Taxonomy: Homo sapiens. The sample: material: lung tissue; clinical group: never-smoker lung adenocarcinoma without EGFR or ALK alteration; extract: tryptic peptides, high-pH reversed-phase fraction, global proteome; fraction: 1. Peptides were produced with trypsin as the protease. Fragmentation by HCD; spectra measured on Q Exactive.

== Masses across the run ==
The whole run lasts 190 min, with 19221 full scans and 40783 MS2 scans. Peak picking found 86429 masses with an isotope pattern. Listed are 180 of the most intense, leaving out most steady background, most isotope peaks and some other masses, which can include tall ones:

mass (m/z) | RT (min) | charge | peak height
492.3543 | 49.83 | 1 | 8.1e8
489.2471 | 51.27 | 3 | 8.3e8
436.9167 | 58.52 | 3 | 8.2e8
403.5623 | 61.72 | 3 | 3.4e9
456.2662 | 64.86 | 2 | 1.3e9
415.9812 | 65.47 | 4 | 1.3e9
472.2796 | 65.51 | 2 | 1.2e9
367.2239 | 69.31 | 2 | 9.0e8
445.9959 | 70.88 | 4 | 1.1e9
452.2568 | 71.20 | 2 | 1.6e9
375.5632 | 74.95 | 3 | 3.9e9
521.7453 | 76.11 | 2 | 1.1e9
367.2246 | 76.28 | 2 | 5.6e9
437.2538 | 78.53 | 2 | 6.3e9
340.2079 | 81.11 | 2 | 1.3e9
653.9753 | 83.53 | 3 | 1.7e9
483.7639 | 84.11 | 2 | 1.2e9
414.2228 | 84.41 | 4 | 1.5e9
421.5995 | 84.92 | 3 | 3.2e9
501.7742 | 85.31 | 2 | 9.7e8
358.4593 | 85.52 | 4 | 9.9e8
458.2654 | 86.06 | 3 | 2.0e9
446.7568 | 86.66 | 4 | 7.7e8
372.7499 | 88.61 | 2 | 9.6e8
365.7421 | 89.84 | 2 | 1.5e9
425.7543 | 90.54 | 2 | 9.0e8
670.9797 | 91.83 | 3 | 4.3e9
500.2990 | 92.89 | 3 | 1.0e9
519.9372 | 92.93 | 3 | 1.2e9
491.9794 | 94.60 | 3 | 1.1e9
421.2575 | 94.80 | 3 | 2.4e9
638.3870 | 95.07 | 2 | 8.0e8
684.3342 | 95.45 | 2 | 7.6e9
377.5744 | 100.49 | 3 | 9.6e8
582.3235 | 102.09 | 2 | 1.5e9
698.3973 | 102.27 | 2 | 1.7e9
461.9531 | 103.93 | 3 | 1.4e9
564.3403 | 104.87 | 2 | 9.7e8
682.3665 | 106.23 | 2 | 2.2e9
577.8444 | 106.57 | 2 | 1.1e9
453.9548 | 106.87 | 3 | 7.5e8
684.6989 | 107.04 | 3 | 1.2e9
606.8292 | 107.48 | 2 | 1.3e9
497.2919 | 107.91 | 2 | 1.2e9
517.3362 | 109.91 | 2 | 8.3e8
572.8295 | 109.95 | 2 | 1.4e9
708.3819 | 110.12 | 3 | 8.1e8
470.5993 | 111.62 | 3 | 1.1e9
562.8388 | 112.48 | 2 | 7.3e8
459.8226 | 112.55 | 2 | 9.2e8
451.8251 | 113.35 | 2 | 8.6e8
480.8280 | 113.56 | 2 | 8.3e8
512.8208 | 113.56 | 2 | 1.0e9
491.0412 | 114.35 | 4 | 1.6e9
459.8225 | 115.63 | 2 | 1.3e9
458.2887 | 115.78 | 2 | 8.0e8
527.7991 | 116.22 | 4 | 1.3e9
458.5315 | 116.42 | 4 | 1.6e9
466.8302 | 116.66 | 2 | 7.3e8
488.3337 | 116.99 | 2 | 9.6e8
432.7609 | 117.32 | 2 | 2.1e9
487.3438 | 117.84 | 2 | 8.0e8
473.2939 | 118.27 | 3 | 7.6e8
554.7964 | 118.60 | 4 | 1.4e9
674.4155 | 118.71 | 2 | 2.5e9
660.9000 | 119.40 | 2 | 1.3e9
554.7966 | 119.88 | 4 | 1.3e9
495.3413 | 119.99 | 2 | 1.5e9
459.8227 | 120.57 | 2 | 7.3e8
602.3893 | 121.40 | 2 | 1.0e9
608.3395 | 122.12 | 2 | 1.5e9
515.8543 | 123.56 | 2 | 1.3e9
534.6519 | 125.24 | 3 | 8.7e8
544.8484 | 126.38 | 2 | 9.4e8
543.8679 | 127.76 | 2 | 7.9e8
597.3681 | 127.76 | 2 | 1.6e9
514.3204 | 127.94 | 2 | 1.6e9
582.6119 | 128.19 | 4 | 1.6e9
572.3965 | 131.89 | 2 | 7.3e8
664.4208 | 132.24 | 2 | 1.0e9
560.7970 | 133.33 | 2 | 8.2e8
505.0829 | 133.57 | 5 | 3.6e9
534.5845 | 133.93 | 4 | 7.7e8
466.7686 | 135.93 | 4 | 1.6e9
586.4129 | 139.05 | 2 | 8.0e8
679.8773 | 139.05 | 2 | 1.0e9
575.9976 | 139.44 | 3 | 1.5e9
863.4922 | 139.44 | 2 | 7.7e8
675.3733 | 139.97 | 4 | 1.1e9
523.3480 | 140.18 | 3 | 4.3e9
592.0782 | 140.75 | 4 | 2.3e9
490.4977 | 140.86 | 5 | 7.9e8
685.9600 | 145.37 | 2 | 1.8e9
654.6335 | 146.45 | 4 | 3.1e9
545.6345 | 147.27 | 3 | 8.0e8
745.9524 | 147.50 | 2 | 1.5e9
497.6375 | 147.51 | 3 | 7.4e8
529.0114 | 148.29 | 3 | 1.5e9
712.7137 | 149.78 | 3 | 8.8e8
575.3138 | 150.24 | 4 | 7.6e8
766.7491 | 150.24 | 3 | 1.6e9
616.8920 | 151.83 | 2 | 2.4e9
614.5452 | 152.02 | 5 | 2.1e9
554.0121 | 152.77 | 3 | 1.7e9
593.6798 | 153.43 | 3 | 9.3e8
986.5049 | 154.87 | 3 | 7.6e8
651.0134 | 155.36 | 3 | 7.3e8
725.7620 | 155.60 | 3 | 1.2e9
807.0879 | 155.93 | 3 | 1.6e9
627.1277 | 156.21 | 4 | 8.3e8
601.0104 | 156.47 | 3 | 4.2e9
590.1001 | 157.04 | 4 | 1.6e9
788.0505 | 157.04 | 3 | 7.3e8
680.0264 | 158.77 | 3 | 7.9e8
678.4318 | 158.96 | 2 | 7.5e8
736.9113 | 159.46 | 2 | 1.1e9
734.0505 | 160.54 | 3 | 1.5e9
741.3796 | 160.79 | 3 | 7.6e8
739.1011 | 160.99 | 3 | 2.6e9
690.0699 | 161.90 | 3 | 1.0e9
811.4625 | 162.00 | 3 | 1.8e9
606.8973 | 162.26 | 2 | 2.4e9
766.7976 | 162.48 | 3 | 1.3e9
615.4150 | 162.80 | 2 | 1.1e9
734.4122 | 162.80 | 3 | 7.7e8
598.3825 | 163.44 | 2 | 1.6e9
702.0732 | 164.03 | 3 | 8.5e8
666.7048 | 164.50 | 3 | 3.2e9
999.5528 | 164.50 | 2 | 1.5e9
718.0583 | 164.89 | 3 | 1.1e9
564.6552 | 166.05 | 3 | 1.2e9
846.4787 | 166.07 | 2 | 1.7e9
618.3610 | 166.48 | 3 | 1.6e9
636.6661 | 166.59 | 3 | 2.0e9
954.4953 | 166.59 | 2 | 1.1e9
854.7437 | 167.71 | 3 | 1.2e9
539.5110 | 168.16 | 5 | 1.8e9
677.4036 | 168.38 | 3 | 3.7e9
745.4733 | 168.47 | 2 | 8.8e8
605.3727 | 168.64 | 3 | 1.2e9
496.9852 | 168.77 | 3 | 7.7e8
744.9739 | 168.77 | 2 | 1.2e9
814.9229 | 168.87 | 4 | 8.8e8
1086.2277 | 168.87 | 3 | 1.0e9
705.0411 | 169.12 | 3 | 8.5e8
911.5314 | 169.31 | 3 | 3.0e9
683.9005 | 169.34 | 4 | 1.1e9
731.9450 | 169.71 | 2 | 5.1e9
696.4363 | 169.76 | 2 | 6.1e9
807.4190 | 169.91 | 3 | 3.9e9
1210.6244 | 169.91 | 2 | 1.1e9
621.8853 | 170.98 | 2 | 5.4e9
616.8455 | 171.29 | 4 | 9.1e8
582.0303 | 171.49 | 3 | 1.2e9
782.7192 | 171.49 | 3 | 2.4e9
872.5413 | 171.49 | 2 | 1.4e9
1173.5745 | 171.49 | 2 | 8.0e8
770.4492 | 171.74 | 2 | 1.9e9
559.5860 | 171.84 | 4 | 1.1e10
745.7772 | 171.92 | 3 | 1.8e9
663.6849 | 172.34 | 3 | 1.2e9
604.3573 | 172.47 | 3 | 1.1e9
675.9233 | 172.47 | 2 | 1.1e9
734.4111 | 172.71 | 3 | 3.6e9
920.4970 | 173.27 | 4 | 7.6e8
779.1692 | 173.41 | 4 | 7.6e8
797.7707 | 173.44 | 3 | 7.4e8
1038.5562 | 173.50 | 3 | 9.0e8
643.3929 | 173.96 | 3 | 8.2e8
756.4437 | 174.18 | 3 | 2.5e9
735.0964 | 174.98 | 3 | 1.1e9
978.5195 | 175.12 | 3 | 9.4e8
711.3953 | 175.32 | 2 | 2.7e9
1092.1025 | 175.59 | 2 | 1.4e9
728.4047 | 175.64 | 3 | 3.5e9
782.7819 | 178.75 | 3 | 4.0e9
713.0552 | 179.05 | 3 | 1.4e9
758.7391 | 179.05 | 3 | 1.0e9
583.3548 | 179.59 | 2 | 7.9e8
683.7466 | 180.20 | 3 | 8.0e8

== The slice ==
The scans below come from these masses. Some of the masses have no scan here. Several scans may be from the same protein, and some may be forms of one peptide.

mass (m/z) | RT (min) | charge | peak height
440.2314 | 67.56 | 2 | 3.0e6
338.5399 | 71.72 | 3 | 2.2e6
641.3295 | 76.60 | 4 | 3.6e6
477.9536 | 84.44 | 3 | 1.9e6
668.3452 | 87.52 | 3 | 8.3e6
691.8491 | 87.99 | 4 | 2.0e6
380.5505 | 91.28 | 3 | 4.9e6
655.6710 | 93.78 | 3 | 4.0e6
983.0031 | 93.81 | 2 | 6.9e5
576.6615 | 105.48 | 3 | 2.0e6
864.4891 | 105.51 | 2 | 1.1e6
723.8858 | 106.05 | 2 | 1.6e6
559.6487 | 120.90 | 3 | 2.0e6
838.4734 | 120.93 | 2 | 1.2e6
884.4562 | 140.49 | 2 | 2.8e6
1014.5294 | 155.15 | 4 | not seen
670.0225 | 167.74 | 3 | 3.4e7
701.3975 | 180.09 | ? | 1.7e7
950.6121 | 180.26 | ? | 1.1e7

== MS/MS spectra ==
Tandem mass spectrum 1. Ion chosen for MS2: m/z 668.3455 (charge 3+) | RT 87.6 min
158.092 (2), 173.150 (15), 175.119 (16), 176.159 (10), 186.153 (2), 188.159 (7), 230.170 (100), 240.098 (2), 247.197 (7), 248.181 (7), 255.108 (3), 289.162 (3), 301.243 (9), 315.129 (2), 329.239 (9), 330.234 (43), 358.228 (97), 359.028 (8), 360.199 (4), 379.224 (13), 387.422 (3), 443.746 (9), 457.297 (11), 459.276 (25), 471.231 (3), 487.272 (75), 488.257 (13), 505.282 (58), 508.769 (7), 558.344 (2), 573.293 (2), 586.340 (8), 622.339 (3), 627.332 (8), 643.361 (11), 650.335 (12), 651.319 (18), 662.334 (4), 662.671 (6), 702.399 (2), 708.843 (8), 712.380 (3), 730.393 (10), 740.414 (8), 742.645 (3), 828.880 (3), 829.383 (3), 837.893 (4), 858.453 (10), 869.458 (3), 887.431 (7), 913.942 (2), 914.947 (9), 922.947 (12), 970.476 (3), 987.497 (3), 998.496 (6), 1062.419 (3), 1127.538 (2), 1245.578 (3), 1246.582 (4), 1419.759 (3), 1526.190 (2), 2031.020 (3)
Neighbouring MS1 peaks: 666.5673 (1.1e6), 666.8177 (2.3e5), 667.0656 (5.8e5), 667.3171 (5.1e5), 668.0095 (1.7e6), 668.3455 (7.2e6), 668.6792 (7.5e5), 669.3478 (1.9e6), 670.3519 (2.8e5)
Matches:
* [TMT6plex]-VQEGSQEEELRQANR with an M+1 precursor [very high, 99%]
Source protein: FYVE and coiled-coil domain-containing protein 1 (FYCO1, Q9BQS8)
Annotation:
158.092 2 y1-NH3
173.150 15 ?
175.119 16 y1
176.159 10 ?
186.153 2 ?
188.159 7 ?
230.170 100 cleaved tag
240.098 2 ?
247.197 7 ?
248.181 7 ?
255.108 3 ?
289.162 3 y2
301.243 9 a1
315.129 2 int(QEG)
329.239 9 b1
330.234 43 ?
358.228 97 ?
359.028 8 ?
360.199 4 y3
379.224 13 y6^2+
387.422 3 ?
443.746 9 y7^2+
457.297 11 b2
459.276 25 ?
471.231 3 y4-NH3
487.272 75 ?
488.257 13 y4
505.282 58 ?
508.769 7 ?
558.344 2 a3
573.293 2 ?
586.340 8 b3
622.339 3 ?
627.332 8 y5-NH3
643.361 11 b4
650.335 12 ?
651.319 18 ?
662.334 4 prec-NH3^3+
662.671 6 prec-NH3^3+ isotope
702.399 2 a5
708.843 8 y12^2+
712.380 3 b5-H2O
730.393 10 b5
740.414 8 y6-NH3
742.645 3 ?
828.880 3 y14-NH3^2+
829.383 3 y14-NH3^2+ isotope
837.893 4 ?
858.453 10 b6
869.458 3 y7-NH3
887.431 7 ?
913.942 2 ?
914.947 9 ?
922.947 12 ?
970.476 3 b7-NH3
987.497 3 b7
998.496 6 y8-NH3
1062.419 3 ?
1127.538 2 y9-NH3
1245.578 3 b9
1246.582 4 b9 isotope
1419.759 3 ?
1526.190 2 ?
2031.020 3 ?

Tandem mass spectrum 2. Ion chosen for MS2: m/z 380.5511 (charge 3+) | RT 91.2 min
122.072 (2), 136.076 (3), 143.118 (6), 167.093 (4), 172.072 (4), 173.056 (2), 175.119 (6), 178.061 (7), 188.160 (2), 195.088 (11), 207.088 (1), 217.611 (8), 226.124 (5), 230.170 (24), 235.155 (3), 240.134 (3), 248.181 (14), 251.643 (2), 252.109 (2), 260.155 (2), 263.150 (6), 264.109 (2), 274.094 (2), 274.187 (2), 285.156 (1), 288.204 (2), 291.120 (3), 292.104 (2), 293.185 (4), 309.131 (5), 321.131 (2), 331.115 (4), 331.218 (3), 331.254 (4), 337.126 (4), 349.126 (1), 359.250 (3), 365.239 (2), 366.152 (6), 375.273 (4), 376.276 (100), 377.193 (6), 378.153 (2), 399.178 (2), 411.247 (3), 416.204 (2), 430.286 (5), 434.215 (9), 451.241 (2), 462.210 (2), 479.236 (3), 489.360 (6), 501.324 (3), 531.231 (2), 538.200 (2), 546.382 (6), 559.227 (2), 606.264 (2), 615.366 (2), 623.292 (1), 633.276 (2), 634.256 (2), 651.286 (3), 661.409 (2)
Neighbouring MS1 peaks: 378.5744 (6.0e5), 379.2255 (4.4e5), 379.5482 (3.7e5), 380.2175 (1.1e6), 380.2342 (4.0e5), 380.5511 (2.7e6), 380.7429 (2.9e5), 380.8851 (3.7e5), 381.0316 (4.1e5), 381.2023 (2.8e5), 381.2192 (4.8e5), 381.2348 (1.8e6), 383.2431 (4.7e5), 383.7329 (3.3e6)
Matches:
* GHNGLDGLK[TMT6plex] [very high, 99%]
Source protein: Collagen alpha-2(I) chain (COL1A2, P08123)
Annotation:
122.072 2 ?
136.076 3 ?
143.118 6 ?
167.093 4 a2
172.072 4 int(NG)
173.056 2 int(DG)
175.119 6 ?
178.061 7 ?
188.160 2 ?
195.088 11 b2
207.088 1 ?
217.611 8 ?
226.124 5 ?
230.170 24 cleaved tag
235.155 3 ?
240.134 3 ?
248.181 14 ?
251.643 2 ?
252.109 2 int(HN)
260.155 2 ?
263.150 6 ?
264.109 2 ?
274.094 2 ?
274.187 2 ?
285.156 1 int(NGL)
288.204 2 ?
291.120 3 b3-H2O
292.104 2 b3-NH3
293.185 4 ?
309.131 5 b3
321.131 2 ?
331.115 4 ?
331.218 3 ?
331.254 4 ?
337.126 4 ?
349.126 1 b4-NH3
359.250 3 y1-NH3
365.239 2 ?
366.152 6 b4
375.273 4 ?
376.276 100 y1
377.193 6 ?
378.153 2 ?
399.178 2 ?
411.247 3 ?
416.204 2 ?
430.286 5 ?
434.215 9 ?
451.241 2 a5
462.210 2 b5-NH3
479.236 3 b5
489.360 6 y2
501.324 3 ?
531.231 2 ?
538.200 2 ?
546.382 6 y3
559.227 2 ?
606.264 2 ?
615.366 2 ?
623.292 1 a7
633.276 2 b7-H2O
634.256 2 b7-NH3
651.286 3 b7
661.409 2 y4

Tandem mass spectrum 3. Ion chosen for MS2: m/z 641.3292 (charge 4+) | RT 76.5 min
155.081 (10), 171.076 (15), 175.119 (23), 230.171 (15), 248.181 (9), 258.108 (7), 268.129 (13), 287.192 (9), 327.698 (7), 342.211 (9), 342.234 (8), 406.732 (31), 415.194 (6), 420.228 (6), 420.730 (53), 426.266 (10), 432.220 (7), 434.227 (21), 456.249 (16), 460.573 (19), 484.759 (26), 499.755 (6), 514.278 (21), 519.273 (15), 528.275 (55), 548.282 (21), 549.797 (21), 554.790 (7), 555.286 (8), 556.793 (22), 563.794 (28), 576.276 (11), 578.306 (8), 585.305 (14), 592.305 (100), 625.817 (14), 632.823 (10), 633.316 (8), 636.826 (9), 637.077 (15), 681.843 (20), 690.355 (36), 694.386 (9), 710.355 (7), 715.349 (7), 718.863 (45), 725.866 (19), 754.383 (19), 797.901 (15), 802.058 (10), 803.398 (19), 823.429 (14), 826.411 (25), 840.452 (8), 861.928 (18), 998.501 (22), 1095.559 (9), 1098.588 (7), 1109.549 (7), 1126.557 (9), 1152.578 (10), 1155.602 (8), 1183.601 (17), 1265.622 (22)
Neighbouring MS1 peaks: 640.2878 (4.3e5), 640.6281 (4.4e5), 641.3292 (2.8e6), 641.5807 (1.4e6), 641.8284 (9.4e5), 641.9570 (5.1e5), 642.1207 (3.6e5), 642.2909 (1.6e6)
Matches:
* [TMT6plex]-RGPNGEAGSAGPP[Oxidation]GPP[Oxidation]GLRGSP[Oxidation]GSR [moderate, 75%]
* something else [very low, 25%]
Source protein: Collagen alpha-2(I) chain (COL1A2, P08123), if the peptide is right
Annotation:
155.081 10 int(GP)
171.076 15 int(P[Oxidation]G)
175.119 23 y1
230.171 15 cleaved tag
248.181 9 ?
258.108 7 int(GEA)
268.129 13 int(GPP[Oxidation])
287.192 9 ?
327.698 7 b4^2+
342.211 9 ?
342.234 8 ?
406.732 31 ?
415.194 6 y4-NH3
420.228 6 ?
420.730 53 b6^2+
426.266 10 b2-NH3
432.220 7 y4
434.227 21 ?
456.249 16 b7^2+
460.573 19 y14^3+
484.759 26 b8^2+
499.755 6 y10-NH3^2+
514.278 21 ?
519.273 15 b9-H2O^2+
528.275 55 b9^2+
548.282 21 y11-NH3^2+
549.797 21 ?
554.790 7 b10-H2O^2+
555.286 8 b10-NH3^2+
556.793 22 y11^2+
563.794 28 b10^2+
576.276 11 y6
578.306 8 ?
585.305 14 y12^2+
592.305 100 b11^2+
625.817 14 ?
632.823 10 y13-H2O^2+
633.316 8 y13-NH3^2+
636.826 9 prec-H2O^4+
637.077 15 prec-NH3^4+
681.843 20 y14-NH3^2+
690.355 36 y14^2+
694.386 9 b5-NH3
710.355 7 y15-NH3^2+
715.349 7 y7-NH3
718.863 45 y15^2+
725.866 19 b14^2+
754.383 19 y16^2+
797.901 15 y17^2+
802.058 10 ?
803.398 19 ?
823.429 14 b6-NH3
826.411 25 y18^2+
840.452 8 b6
861.928 18 y19^2+
998.501 22 y10-NH3
1095.559 9 y11-NH3
1098.588 7 ?
1109.549 7 b10-NH3
1126.557 9 ?
1152.578 10 y12-NH3
1155.602 8 a11
1183.601 17 b11
1265.622 22 y13-NH3

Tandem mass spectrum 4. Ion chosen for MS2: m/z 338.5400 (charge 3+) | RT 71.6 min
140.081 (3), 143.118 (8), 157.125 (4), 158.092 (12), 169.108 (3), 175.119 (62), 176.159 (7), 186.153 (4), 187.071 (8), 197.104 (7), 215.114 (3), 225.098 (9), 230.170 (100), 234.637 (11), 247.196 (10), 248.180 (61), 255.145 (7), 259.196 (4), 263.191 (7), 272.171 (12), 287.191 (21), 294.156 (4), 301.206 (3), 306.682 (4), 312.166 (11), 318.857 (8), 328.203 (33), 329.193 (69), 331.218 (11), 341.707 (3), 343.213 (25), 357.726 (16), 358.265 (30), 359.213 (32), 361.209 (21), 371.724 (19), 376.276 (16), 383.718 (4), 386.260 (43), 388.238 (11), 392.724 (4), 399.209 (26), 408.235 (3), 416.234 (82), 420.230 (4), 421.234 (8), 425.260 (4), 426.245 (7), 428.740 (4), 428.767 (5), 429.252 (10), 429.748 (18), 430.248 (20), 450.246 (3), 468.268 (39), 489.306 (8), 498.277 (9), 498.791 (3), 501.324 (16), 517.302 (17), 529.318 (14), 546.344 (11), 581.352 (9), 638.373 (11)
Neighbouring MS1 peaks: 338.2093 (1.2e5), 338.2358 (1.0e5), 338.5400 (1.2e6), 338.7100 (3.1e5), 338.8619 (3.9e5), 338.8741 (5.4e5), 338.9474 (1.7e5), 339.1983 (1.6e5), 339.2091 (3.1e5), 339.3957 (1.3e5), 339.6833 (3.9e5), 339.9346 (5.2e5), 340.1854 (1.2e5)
Matches:
* [TMT6plex]-EGLRGPR [very high, 99%]
Source protein: Collagen alpha-2(I) chain (COL1A2, P08123)
Annotation:
140.081 3 ?
143.118 8 ?
157.125 4 ?
158.092 12 y1-NH3
169.108 3 ?
175.119 62 y1
176.159 7 ?
186.153 4 ?
187.071 8 ?
197.104 7 ?
215.114 3 ?
225.098 9 ?
230.170 100 cleaved tag
234.637 11 y4-NH3^2+
247.196 10 ?
248.180 61 ?
255.145 7 y2-NH3
259.196 4 ?
263.191 7 ?
272.171 12 y2
287.191 21 ?
294.156 4 ?
301.206 3 ?
306.682 4 ?
312.166 11 y3-NH3
318.857 8 ?
328.203 33 y6^2+
329.193 69 y3
331.218 11 a1
341.707 3 ?
343.213 25 b4^2+
357.726 16 ?
358.265 30 ?
359.213 32 b1
361.209 21 ?
371.724 19 b5^2+
376.276 16 ?
383.718 4 ?
386.260 43 ?
388.238 11 a2
392.724 4 ?
399.209 26 ?
408.235 3 ?
416.234 82 b2
420.230 4 ?
421.234 8 ?
425.260 4 ?
426.245 7 ?
428.740 4 ?
428.767 5 ?
429.252 10 ?
429.748 18 ?
430.248 20 ?
450.246 3 ?
468.268 39 y4-NH3
489.306 8 ?
498.277 9 ?
498.791 3 ?
501.324 16 a3
517.302 17 ?
529.318 14 b3
546.344 11 ?
581.352 9 y5-NH3
638.373 11 y6-NH3

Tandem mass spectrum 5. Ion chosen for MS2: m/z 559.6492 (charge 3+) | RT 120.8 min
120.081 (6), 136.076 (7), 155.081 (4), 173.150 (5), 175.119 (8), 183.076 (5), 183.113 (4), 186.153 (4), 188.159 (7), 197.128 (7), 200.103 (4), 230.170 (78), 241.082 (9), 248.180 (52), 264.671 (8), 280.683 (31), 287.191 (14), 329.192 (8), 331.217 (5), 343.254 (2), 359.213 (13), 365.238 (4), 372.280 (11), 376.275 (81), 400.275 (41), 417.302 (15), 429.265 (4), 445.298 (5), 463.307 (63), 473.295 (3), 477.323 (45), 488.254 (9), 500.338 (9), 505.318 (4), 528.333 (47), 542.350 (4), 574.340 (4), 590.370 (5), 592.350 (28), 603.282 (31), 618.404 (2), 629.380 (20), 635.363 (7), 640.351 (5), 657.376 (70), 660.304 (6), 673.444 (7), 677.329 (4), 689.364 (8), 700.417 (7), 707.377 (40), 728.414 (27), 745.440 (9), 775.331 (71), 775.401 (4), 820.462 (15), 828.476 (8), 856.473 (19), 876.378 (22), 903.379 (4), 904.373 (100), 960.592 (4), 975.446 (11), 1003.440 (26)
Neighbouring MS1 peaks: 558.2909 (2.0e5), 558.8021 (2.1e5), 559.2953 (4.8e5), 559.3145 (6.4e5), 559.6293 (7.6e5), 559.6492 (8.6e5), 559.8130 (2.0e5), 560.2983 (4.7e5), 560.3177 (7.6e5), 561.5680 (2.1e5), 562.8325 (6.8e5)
Matches:
* [TMT6plex]-GLQEAQLDDTK[TMT6plex] with an M+1 precursor [very high, 99%]
Source protein: FYVE and coiled-coil domain-containing protein 1 (FYCO1, Q9BQS8)
Annotation:
120.081 6 ?
136.076 7 ?
155.081 4 ?
173.150 5 ?
175.119 8 ?
183.076 5 ?
183.113 4 ?
186.153 4 ?
188.159 7 ?
197.128 7 ?
200.103 4 ?
230.170 78 cleaved tag
241.082 9 ?
248.180 52 ?
264.671 8 ?
280.683 31 ?
287.191 14 b1
329.192 8 ?
331.217 5 ?
343.254 2 ?
359.213 13 ?
365.238 4 ?
372.280 11 a2
376.275 81 y1
400.275 41 b2
417.302 15 ?
429.265 4 ?
445.298 5 ?
463.307 63 ?
473.295 3 ?
477.323 45 y2
488.254 9 ?
500.338 9 a3
505.318 4 ?
528.333 47 b3
542.350 4 ?
574.340 4 y3-H2O
590.370 5 ?
592.350 28 y3
603.282 31 ?
618.404 2 ?
629.380 20 a4
635.363 7 ?
640.351 5 b4-NH3
657.376 70 b4
660.304 6 ?
673.444 7 ?
677.329 4 ?
689.364 8 y4-H2O
700.417 7 a5
707.377 40 y4
728.414 27 b5
745.440 9 ?
775.331 71 ?
775.401 4 ?
820.462 15 y5
828.476 8 a6
856.473 19 b6
876.378 22 ?
903.379 4 ?
904.373 100 ?
960.592 4 ?
975.446 11 ?
1003.440 26 ?

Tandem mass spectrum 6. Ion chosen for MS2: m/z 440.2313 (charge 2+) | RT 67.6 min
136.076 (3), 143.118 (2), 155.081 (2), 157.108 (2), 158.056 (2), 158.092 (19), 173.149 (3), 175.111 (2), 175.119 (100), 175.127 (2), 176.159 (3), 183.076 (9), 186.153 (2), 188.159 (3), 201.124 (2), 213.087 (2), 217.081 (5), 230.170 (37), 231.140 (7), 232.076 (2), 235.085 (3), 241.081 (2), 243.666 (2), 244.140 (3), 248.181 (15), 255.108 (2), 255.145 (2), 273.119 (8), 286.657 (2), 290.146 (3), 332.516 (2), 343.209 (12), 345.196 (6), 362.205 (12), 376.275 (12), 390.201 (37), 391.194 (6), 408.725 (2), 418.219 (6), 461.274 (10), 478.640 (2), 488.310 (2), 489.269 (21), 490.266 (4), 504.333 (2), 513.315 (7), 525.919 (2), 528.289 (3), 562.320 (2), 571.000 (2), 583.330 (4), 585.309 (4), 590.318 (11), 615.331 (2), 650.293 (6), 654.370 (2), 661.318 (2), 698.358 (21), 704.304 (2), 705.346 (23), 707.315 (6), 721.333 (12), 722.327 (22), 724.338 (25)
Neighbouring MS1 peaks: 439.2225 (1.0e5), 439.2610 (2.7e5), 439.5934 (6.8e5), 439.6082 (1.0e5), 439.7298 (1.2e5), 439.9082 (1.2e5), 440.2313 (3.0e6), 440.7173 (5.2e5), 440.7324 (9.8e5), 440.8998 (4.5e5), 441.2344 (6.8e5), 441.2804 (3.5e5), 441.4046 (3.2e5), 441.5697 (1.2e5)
Matches: no reliable match

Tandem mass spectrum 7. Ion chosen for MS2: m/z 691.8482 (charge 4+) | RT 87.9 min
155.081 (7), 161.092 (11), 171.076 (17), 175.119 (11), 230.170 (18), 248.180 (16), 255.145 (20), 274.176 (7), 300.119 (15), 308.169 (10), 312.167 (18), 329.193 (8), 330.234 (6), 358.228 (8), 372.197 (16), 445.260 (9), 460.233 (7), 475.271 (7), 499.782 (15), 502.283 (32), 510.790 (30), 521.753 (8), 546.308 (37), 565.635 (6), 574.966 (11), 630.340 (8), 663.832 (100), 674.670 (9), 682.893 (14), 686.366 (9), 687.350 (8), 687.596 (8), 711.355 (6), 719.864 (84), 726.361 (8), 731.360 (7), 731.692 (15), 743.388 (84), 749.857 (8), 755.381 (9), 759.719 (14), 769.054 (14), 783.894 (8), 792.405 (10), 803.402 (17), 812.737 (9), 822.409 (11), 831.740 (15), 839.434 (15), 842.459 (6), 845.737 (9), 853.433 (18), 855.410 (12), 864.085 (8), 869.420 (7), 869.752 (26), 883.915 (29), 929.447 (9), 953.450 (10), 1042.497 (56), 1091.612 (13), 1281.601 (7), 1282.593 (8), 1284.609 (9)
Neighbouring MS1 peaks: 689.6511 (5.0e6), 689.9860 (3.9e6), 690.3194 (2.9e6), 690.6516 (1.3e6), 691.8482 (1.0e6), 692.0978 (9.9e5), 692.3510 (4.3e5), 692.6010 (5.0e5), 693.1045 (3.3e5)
Matches:
* [TMT6plex]-GASGP[Oxidation]AGVRGPNGDAGRP[Oxidation]GEP[Oxidation]GLMGPR [moderate, 75%]
* something else [very low, 25%]
Source protein: Collagen alpha-2(I) chain (COL1A2, P08123), if the peptide is right
Annotation:
155.081 7 int(GP)
161.092 11 ?
171.076 17 int(GP[Oxidation])
175.119 11 y1
230.170 18 cleaved tag
248.180 16 ?
255.145 20 y2-NH3
274.176 7 ?
300.119 15 int(P[Oxidation]GE)
308.169 10 ?
312.167 18 y3-NH3
329.193 8 y3
330.234 6 a2
358.228 8 b2
372.197 16 y7^2+
445.260 9 b3
460.233 7 y4
475.271 7 ?
499.782 15 b9^2+
502.283 32 b4
510.790 30 ?
521.753 8 y10^2+
546.308 37 ?
565.635 6 ?
574.966 11 b17^3+
630.340 8 y6
663.832 100 y13^2+
674.670 9 b20^3+
682.893 14 ?
686.366 9 b6
687.350 8 prec-H2O^4+
687.596 8 prec-NH3^4+
711.355 6 b14-NH3^2+
719.864 84 b14^2+
726.361 8 y7-NH3
731.360 7 b22^3+
731.692 15 b22^3+ isotope
743.388 84 b7
749.857 8 y15^2+
755.381 9 b15^2+
759.719 14 ?
769.054 14 b23^3+
783.894 8 b16^2+
792.405 10 ?
803.402 17 ?
812.737 9 b24^3+
822.409 11 ?
831.740 15 b25^3+
839.434 15 ?
842.459 6 b8
845.737 9 ?
853.433 18 b17-NH3^2+
855.410 12 y17^2+
864.085 8 b26^3+
869.420 7 ?
869.752 26 ?
883.915 29 y18^2+
929.447 9 y9
953.450 10 y19-NH3^2+
1042.497 56 y10
1091.612 13 ?
1281.601 7 ?
1282.593 8 ?
1284.609 9 ?

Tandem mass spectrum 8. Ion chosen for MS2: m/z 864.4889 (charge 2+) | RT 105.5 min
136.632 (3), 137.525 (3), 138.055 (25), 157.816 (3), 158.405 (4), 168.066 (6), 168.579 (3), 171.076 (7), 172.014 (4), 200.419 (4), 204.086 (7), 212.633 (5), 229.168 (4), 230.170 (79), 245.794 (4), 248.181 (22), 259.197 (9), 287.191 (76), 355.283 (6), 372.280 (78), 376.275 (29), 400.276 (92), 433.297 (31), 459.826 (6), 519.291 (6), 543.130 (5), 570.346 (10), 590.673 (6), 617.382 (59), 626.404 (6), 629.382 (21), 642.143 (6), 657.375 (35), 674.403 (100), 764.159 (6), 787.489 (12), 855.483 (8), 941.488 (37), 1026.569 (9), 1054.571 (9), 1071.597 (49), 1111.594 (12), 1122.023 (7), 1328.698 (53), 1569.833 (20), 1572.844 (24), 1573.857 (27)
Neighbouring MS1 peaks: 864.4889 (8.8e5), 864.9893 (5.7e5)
Matches:
* [TMT6plex]-GLP[Oxidation]GSP[Oxidation]GNIGP[Oxidation]AGK[TMT6plex] [moderate, 75%]
* something else [very low, 25%]
Source protein: Collagen alpha-2(I) chain (COL1A2, P08123), if the peptide is right
Annotation:
136.632 3 ?
137.525 3 ?
138.055 25 ?
157.816 3 ?
158.405 4 ?
168.066 6 ?
168.579 3 ?
171.076 7 int(P[Oxidation]G)
172.014 4 ?
200.419 4 ?
204.086 7 ?
212.633 5 ?
229.168 4 ?
230.170 79 cleaved tag
245.794 4 ?
248.181 22 ?
259.197 9 a1
287.191 76 b1
355.283 6 ?
372.280 78 a2
376.275 29 y1
400.276 92 b2
433.297 31 y2
459.826 6 ?
519.291 6 ?
543.130 5 ?
570.346 10 b4
590.673 6 ?
617.382 59 y4
626.404 6 ?
629.382 21 a5
642.143 6 ?
657.375 35 b5
674.403 100 y5
764.159 6 ?
787.489 12 y6
855.483 8 prec-H2O^2+
941.488 37 b8
1026.569 9 ?
1054.571 9 b9
1071.597 49 y9
1111.594 12 b10
1122.023 7 ?
1328.698 53 y12
1569.833 20 ?
1572.844 24 ?
1573.857 27 ?

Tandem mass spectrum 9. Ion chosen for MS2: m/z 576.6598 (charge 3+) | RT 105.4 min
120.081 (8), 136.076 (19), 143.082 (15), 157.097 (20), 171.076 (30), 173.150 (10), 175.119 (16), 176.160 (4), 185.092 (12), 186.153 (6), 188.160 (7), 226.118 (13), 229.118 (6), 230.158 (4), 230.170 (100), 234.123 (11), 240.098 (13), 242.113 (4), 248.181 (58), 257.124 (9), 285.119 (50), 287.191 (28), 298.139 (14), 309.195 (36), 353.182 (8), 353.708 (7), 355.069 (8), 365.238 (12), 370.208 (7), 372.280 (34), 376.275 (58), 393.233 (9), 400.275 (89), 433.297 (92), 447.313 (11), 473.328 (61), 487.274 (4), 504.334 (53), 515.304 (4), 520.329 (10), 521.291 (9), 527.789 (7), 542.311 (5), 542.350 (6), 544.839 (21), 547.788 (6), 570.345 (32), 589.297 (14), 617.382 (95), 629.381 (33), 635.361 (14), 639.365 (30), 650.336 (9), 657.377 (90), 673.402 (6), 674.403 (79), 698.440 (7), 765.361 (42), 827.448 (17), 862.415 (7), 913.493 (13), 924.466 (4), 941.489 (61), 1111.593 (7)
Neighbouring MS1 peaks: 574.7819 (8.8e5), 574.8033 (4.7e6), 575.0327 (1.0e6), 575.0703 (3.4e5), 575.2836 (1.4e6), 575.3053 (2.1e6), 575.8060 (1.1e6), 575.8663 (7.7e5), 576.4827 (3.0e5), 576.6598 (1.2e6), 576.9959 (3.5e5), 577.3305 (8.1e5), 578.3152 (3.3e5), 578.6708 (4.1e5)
Matches:
* [TMT6plex]-GLP[Oxidation]GSP[Oxidation]GNIGP[Oxidation]AGK[TMT6plex] [moderate, 75%]
* something else [very low, 25%]
Source protein: Collagen alpha-2(I) chain (COL1A2, P08123), if the peptide is right
Annotation:
120.081 8 ?
136.076 19 ?
143.082 15 int(P[Oxidation]G-CO)
157.097 20 int(P[Oxidation]A-CO)
171.076 30 int(P[Oxidation]G)
173.150 10 ?
175.119 16 ?
176.160 4 ?
185.092 12 int(P[Oxidation]A)
186.153 6 ?
188.160 7 ?
226.118 13 ?
229.118 6 ?
230.158 4 ?
230.170 100 cleaved tag
234.123 11 ?
240.098 13 ?
242.113 4 int(GP[Oxidation]A)
248.181 58 ?
257.124 9 ?
285.119 50 int(P[Oxidation]GN)
287.191 28 b1
298.139 14 ?
309.195 36 y4^2+
353.182 8 ?
353.708 7 ?
355.069 8 ?
365.238 12 ?
370.208 7 ?
372.280 34 a2
376.275 58 y1
393.233 9 ?
400.275 89 b2
433.297 92 y2
447.313 11 ?
473.328 61 ?
487.274 4 ?
504.334 53 y3
515.304 4 ?
520.329 10 ?
521.291 9 ?
527.789 7 y9-NH3^2+
542.311 5 ?
542.350 6 a4
544.839 21 ?
547.788 6 ?
570.345 32 b4
589.297 14 ?
617.382 95 y4
629.381 33 a5
635.361 14 ?
639.365 30 b5-H2O
650.336 9 ?
657.377 90 b5
673.402 6 ?
674.403 79 y5
698.440 7 ?
765.361 42 ?
827.448 17 b7
862.415 7 ?
913.493 13 a8
924.466 4 b8-NH3
941.489 61 b8
1111.593 7 b10

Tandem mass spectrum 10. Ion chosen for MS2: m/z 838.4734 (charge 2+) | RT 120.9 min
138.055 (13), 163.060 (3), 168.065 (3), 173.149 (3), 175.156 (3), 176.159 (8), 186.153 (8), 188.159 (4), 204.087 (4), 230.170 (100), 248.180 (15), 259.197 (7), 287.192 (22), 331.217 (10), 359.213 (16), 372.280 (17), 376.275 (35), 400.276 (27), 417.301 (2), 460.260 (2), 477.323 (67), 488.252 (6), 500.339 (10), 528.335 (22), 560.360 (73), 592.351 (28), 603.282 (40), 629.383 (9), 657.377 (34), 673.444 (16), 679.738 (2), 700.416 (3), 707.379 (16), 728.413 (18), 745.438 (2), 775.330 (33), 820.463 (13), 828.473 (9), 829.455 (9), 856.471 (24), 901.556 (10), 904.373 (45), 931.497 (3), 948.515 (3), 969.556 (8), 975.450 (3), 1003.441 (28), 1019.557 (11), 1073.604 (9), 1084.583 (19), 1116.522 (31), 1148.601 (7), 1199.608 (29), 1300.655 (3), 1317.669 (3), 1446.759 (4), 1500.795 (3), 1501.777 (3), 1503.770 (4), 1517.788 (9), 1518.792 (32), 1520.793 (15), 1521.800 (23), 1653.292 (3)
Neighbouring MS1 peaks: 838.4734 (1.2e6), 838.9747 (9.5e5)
Matches:
* [TMT6plex]-GLQEAQLDDTK[TMT6plex] [high, 90%]
Source protein: FYVE and coiled-coil domain-containing protein 1 (FYCO1, Q9BQS8)
Annotation:
138.055 13 ?
163.060 3 ?
168.065 3 ?
173.149 3 ?
175.156 3 ?
176.159 8 ?
186.153 8 ?
188.159 4 ?
204.087 4 ?
230.170 100 cleaved tag
248.180 15 ?
259.197 7 a1
287.192 22 b1
331.217 10 ?
359.213 16 ?
372.280 17 a2
376.275 35 y1
400.276 27 b2
417.301 2 ?
460.260 2 ?
477.323 67 y2
488.252 6 ?
500.339 10 a3
528.335 22 b3
560.360 73 ?
592.351 28 y3
603.282 40 ?
629.383 9 a4
657.377 34 b4
673.444 16 ?
679.738 2 ?
700.416 3 a5
707.379 16 y4
728.413 18 b5
745.438 2 ?
775.330 33 ?
820.463 13 y5
828.473 9 a6
829.455 9 prec-H2O^2+
856.471 24 b6
901.556 10 ?
904.373 45 ?
931.497 3 y6-NH3
948.515 3 y6
969.556 8 b7
975.450 3 ?
1003.441 28 ?
1019.557 11 y7
1073.604 9 ?
1084.583 19 b8
1116.522 31 ?
1148.601 7 y8
1199.608 29 b9
1300.655 3 b10
1317.669 3 ?
1446.759 4 ?
1500.795 3 ?
1501.777 3 ?
1503.770 4 ?
1517.788 9 ?
1518.792 32 ?
1520.793 15 ?
1521.800 23 ?
1653.292 3 ?

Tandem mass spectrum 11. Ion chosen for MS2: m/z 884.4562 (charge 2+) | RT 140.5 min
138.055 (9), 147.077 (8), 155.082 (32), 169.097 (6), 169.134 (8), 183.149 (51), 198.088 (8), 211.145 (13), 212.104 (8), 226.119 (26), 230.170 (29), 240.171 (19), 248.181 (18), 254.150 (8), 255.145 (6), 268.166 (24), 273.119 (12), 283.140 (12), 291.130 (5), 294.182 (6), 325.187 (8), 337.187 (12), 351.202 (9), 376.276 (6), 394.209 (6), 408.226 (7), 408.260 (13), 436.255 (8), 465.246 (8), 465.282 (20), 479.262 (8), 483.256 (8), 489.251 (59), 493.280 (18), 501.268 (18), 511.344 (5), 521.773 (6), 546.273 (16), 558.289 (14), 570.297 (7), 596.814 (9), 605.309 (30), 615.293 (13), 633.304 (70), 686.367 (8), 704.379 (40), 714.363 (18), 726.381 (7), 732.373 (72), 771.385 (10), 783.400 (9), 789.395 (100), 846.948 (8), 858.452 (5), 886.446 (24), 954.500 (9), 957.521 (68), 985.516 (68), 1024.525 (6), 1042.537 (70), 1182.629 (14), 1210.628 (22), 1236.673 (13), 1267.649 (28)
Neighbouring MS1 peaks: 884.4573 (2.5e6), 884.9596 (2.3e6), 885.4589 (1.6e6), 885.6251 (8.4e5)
Matches:
* [TMT6plex]-GSDGSVGPVGPAGPIGSAG [very high, 99%]
Source protein: Collagen alpha-2(I) chain (COL1A2, P08123)
Annotation:
138.055 9 ?
147.077 8 y2
155.082 32 int(GP)
169.097 6 int(PA)
169.134 8 ?
183.149 51 int(PI-CO)
198.088 8 ?
211.145 13 int(PI)
212.104 8 ?
226.119 26 int(GPA)
230.170 29 cleaved tag
240.171 19 ?
248.181 18 ?
254.150 8 int(VGP)
255.145 6 ?
268.166 24 int(GPI)
273.119 12 y4-H2O
283.140 12 int(GPAG)
291.130 5 y4
294.182 6 ?
325.187 8 int(VGPA)
337.187 12 ?
351.202 9 int(PVGP)
376.276 6 ?
394.209 6 ?
408.226 7 ?
408.260 13 ?
436.255 8 int(PAGPI)
465.246 8 ?
465.282 20 ?
479.262 8 int(PVGPAG)
483.256 8 y6-H2O
489.251 59 b3
493.280 18 int(PAGPIG)
501.268 18 y6
511.344 5 ?
521.773 6 ?
546.273 16 b4
558.289 14 y7
570.297 7 ?
596.814 9 ?
605.309 30 a5
615.293 13 b5-H2O
633.304 70 b5
686.367 8 ?
704.379 40 a6
714.363 18 b6-H2O
726.381 7 y9
732.373 72 b6
771.385 10 b7-H2O
783.400 9 y10
789.395 100 b7
846.948 8 ?
858.452 5 a8
886.446 24 b8
954.500 9 ?
957.521 68 a9
985.516 68 b9
1024.525 6 b10-H2O
1042.537 70 b10
1182.629 14 a12
1210.628 22 b12
1236.673 13 ?
1267.649 28 b13

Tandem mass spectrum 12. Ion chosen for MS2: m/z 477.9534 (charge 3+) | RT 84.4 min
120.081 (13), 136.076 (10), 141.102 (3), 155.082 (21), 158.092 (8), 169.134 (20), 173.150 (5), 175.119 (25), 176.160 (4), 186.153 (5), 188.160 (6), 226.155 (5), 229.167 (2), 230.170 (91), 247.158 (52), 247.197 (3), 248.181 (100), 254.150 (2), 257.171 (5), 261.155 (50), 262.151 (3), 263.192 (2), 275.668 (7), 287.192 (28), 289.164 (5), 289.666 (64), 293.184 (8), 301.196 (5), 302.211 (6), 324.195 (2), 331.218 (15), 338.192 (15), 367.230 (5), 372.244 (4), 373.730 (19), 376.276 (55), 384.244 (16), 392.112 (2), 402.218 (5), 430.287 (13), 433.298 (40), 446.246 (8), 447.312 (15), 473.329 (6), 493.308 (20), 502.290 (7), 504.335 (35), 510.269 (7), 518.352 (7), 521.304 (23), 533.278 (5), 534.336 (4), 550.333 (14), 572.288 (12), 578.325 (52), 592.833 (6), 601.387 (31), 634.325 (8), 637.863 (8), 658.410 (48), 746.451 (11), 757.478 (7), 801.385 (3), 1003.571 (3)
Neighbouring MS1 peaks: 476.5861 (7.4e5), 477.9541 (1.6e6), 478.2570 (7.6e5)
Matches:
* [TMT6plex]-GPHGPVGPAGK[TMT6plex] [very high, 99%]
Source protein: Collagen alpha-2(I) chain (COL1A2, P08123)
Annotation:
120.081 13 ?
136.076 10 ?
141.102 3 ?
155.082 21 int(GP)
158.092 8 ?
169.134 20 ?
173.150 5 ?
175.119 25 ?
176.160 4 ?
186.153 5 ?
188.160 6 ?
226.155 5 ?
229.167 2 ?
230.170 91 cleaved tag
247.158 52 ?
247.197 3 ?
248.181 100 ?
254.150 2 int(GPV)
257.171 5 ?
261.155 50 b3^2+
262.151 3 ?
263.192 2 ?
275.668 7 ?
287.192 28 b1
289.164 5 ?
289.666 64 b4^2+
293.184 8 ?
301.196 5 y4^2+
302.211 6 ?
324.195 2 ?
331.218 15 ?
338.192 15 b5^2+
367.230 5 ?
372.244 4 ?
373.730 19 ?
376.276 55 y1
384.244 16 b2
392.112 2 ?
402.218 5 ?
430.287 13 ?
433.298 40 y2
446.246 8 ?
447.312 15 ?
473.329 6 ?
493.308 20 a3
502.290 7 ?
504.335 35 y3
510.269 7 ?
518.352 7 ?
521.304 23 b3
533.278 5 ?
534.336 4 ?
550.333 14 a4
572.288 12 ?
578.325 52 b4
592.833 6 ?
601.387 31 y4
634.325 8 ?
637.863 8 ?
658.410 48 y5
746.451 11 ?
757.478 7 y6
801.385 3 ?
1003.571 3 ?

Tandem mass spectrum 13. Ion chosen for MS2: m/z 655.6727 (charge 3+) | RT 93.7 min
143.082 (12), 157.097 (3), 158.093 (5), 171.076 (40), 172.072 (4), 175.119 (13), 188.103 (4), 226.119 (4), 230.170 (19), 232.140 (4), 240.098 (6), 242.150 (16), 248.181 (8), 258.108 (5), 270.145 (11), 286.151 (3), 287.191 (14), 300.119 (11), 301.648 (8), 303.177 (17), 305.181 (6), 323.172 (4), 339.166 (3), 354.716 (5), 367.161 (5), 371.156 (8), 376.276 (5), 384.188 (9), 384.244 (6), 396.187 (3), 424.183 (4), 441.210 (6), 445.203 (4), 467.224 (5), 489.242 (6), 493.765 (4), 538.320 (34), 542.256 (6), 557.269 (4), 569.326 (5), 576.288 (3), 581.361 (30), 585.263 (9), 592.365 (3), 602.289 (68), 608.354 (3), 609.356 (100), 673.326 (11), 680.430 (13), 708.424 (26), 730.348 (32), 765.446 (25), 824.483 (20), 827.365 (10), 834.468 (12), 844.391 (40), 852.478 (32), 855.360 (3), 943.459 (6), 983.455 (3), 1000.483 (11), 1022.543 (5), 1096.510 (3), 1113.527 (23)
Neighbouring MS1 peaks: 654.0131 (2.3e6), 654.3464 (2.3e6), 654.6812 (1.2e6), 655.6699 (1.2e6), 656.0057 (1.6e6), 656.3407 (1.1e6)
Matches:
* [TMT6plex]-GPPGAVGSP[Oxidation]GVNGAP[Oxidation]GEAGR [high, 90%]
Source protein: Collagen alpha-2(I) chain (COL1A2, P08123)
Annotation:
143.082 12 int(P[Oxidation]G-CO)
157.097 3 int(VG)
158.093 5 y1-NH3
171.076 40 int(P[Oxidation]G)
172.072 4 int(NG)
175.119 13 y1
188.103 4 ?
226.119 4 int(PGA)
230.170 19 cleaved tag
232.140 4 y2
240.098 6 int(GSP[Oxidation]-H2O)
242.150 16 ?
248.181 8 ?
258.108 5 int(GSP[Oxidation])
270.145 11 int(P[Oxidation]GV)
286.151 3 y3-NH3
287.191 14 b1
300.119 11 int(P[Oxidation]GE)
301.648 8 y6^2+
303.177 17 y3
305.181 6 ?
323.172 4 int(PPGA)
339.166 3 ?
354.716 5 ?
367.161 5 ?
371.156 8 int(AP[Oxidation]GE)
376.276 5 ?
384.188 9 int(P[Oxidation]GVN)
384.244 6 b2
396.187 3 ?
424.183 4 ?
441.210 6 int(P[Oxidation]GVNG)
445.203 4 ?
467.224 5 ?
489.242 6 y5
493.765 4 ?
538.320 34 b4
542.256 6 ?
557.269 4 y12^2+
569.326 5 ?
576.288 3 ?
581.361 30 a5
585.263 9 y6-NH3
592.365 3 ?
602.289 68 y6
608.354 3 ?
609.356 100 b5
673.326 11 y7
680.430 13 a6
708.424 26 b6
730.348 32 y8
765.446 25 b7
824.483 20 a8
827.365 10 y9-NH3
834.468 12 b8-H2O
844.391 40 y9
852.478 32 b8
855.360 3 ?
943.459 6 y10
983.455 3 y11-NH3
1000.483 11 y11
1022.543 5 b10
1096.510 3 y12-NH3
1113.527 23 y12

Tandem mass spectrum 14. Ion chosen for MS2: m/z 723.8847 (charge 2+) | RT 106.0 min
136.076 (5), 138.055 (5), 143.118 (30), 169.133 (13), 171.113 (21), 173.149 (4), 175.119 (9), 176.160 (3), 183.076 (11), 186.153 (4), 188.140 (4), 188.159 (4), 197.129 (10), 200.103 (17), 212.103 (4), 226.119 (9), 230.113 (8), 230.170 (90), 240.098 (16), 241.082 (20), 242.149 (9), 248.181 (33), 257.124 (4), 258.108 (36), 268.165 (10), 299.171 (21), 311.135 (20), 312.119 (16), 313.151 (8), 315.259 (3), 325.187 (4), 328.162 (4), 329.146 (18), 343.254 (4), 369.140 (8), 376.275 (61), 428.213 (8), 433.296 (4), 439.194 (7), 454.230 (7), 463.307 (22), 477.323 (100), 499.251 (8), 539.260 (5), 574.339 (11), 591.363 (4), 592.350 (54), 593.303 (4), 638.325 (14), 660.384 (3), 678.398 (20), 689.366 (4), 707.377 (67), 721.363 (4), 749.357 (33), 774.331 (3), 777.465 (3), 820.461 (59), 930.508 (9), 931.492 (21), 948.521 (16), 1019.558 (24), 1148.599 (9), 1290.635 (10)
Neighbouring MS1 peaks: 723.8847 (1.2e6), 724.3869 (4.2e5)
Compared with scan 10, this peptide measures about 229.18 Da lighter. Recurring here: that scan's y1, y2, y3, y4, y5, y6, y7 and y8.
Matches:
* GLQEAQLDDTK[TMT6plex] [very high, 99%]
Source protein: FYVE and coiled-coil domain-containing protein 1 (FYCO1, Q9BQS8)
Annotation:
136.076 5 ?
138.055 5 ?
143.118 30 a2
169.133 13 ?
171.113 21 b2
173.149 4 ?
175.119 9 ?
176.160 3 ?
183.076 11 ?
186.153 4 ?
188.140 4 ?
188.159 4 ?
197.129 10 ?
200.103 17 int(AQ)
212.103 4 ?
226.119 9 ?
230.113 8 int(QE-CO)
230.170 90 cleaved tag
240.098 16 int(QE-H2O)
241.082 20 ?
242.149 9 int(LQ)
248.181 33 ?
257.124 4 ?
258.108 36 int(QE)
268.165 10 ?
299.171 21 b3
311.135 20 int(QEA-H2O)
312.119 16 ?
313.151 8 ?
315.259 3 ?
325.187 4 ?
328.162 4 ?
329.146 18 int(QEA)
343.254 4 ?
369.140 8 ?
376.275 61 y1
428.213 8 b4
433.296 4 ?
439.194 7 ?
454.230 7 ?
463.307 22 ?
477.323 100 y2
499.251 8 b5
539.260 5 ?
574.339 11 y3-H2O
591.363 4 ?
592.350 54 y3
593.303 4 ?
638.325 14 ?
660.384 3 ?
678.398 20 ?
689.366 4 y4-H2O
707.377 67 y4
721.363 4 ?
749.357 33 ?
774.331 3 ?
777.465 3 ?
820.461 59 y5
930.508 9 y6-H2O
931.492 21 y6-NH3
948.521 16 y6
1019.558 24 y7
1148.599 9 y8
1290.635 10 ?

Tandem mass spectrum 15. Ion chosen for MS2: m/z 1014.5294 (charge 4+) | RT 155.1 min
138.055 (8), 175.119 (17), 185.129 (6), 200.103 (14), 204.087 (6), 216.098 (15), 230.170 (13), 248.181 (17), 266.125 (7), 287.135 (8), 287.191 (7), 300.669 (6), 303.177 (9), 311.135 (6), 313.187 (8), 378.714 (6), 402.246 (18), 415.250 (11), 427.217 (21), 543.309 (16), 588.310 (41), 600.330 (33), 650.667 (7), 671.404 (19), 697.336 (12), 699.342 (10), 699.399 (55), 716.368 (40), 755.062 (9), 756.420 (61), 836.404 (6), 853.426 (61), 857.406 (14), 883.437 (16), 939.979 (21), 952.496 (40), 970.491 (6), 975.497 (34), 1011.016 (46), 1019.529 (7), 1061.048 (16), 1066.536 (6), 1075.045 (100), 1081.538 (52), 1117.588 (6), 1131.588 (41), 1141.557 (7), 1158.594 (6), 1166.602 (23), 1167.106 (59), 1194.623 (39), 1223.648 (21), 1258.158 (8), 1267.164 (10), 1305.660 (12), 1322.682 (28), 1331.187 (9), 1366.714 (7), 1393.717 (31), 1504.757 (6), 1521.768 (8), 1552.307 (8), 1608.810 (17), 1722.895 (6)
Matches:
* [TMT6plex]-GQQGVGPPTDNEARELAAQLALSQAQLEVHQGEVQR with an M+1 precursor [very high, 99%]
Source protein: FYVE and coiled-coil domain-containing protein 1 (FYCO1, Q9BQS8)
Annotation:
138.055 8 ?
175.119 17 y1
185.129 6 int(LA)
200.103 14 int(AQ)
204.087 6 ?
216.098 15 int(SQ)
230.170 13 cleaved tag
248.181 17 ?
266.125 7 int(HQ)
287.135 8 int(SQA)
287.191 7 b1
300.669 6 ?
303.177 9 y2
311.135 6 ?
313.187 8 int(AQL)
378.714 6 ?
402.246 18 y3
415.250 11 b2
427.217 21 y7^2+
543.309 16 b3
588.310 41 y5
600.330 33 b4
650.667 7 ?
671.404 19 a5
697.336 12 ?
699.342 10 y6-NH3
699.399 55 b5
716.368 40 y6
755.062 9 ?
756.420 61 b6
836.404 6 y7-NH3
853.426 61 y7
857.406 14 ?
883.437 16 b15^2+
939.979 21 b16^2+
952.496 40 y8
970.491 6 ?
975.497 34 b17^2+
1011.016 46 b18^2+
1019.529 7 ?
1061.048 16 ?
1066.536 6 b19-NH3^2+
1075.045 100 b19^2+
1081.538 52 y9
1117.588 6 ?
1131.588 41 b20^2+
1141.557 7 ?
1158.594 6 b21-NH3^2+
1166.602 23 b10
1167.106 59 b21^2+
1194.623 39 y10
1223.648 21 b22^2+
1258.158 8 b23-H2O^2+
1267.164 10 b23^2+
1305.660 12 y11-NH3
1322.682 28 y11
1331.187 9 b24^2+
1366.714 7 b25^2+
1393.717 31 y12
1504.757 6 y13-NH3
1521.768 8 y13
1552.307 8 ?
1608.810 17 y14
1722.895 6 ?

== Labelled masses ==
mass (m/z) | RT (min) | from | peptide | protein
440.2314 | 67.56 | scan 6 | unassigned | -
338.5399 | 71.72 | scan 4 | [TMT6plex]-EGLRGPR | COL1A2
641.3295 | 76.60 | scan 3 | [TMT6plex]-RGPNGEAGSAGPP[Oxidation]GPP[Oxidation]GLRGSP[Oxidation]GSR (uncertain) | COL1A2, if the peptide is right
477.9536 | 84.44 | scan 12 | [TMT6plex]-GPHGPVGPAGK[TMT6plex] | COL1A2
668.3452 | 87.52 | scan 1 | [TMT6plex]-VQEGSQEEELRQANR with an M+1 precursor | FYCO1
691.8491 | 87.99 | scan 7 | [TMT6plex]-GASGP[Oxidation]AGVRGPNGDAGRP[Oxidation]GEP[Oxidation]GLMGPR (uncertain) | COL1A2, if the peptide is right
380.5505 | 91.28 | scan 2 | GHNGLDGLK[TMT6plex] | COL1A2
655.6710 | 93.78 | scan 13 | [TMT6plex]-GPPGAVGSP[Oxidation]GVNGAP[Oxidation]GEAGR | COL1A2
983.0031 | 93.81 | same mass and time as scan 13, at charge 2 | [TMT6plex]-GPPGAVGSP[Oxidation]GVNGAP[Oxidation]GEAGR | COL1A2
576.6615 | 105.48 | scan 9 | [TMT6plex]-GLP[Oxidation]GSP[Oxidation]GNIGP[Oxidation]AGK[TMT6plex] (uncertain) | COL1A2, if the peptide is right
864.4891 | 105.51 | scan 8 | [TMT6plex]-GLP[Oxidation]GSP[Oxidation]GNIGP[Oxidation]AGK[TMT6plex] (uncertain) | COL1A2, if the peptide is right
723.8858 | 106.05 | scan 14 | GLQEAQLDDTK[TMT6plex] | FYCO1
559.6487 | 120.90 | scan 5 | [TMT6plex]-GLQEAQLDDTK[TMT6plex] with an M+1 precursor | FYCO1
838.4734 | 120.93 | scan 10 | [TMT6plex]-GLQEAQLDDTK[TMT6plex] | FYCO1
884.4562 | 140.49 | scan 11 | [TMT6plex]-GSDGSVGPVGPAGPIGSAG | COL1A2
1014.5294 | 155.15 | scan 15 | [TMT6plex]-GQQGVGPPTDNEARELAAQLALSQAQLEVHQGEVQR with an M+1 precursor | FYCO1
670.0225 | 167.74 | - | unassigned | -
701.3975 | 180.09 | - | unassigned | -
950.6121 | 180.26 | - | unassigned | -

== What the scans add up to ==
- Scans 1, 5, 10, 14 and 15: 3 peptides of FYVE and coiled-coil domain-containing protein 1 (FYCO1, Q9BQS8). These scans cover residues 594-619 and 752-787 of its 1478 residues.
- Scans 2, 4, 11, 12 and 13: 5 peptides of Collagen alpha-2(I) chain (COL1A2, P08123). These scans cover residues 181-189, 235-253, 816-822, 907-926 and 964-974 of its 1366 residues. Scans 3, 7, 8 and 9 may belong here too.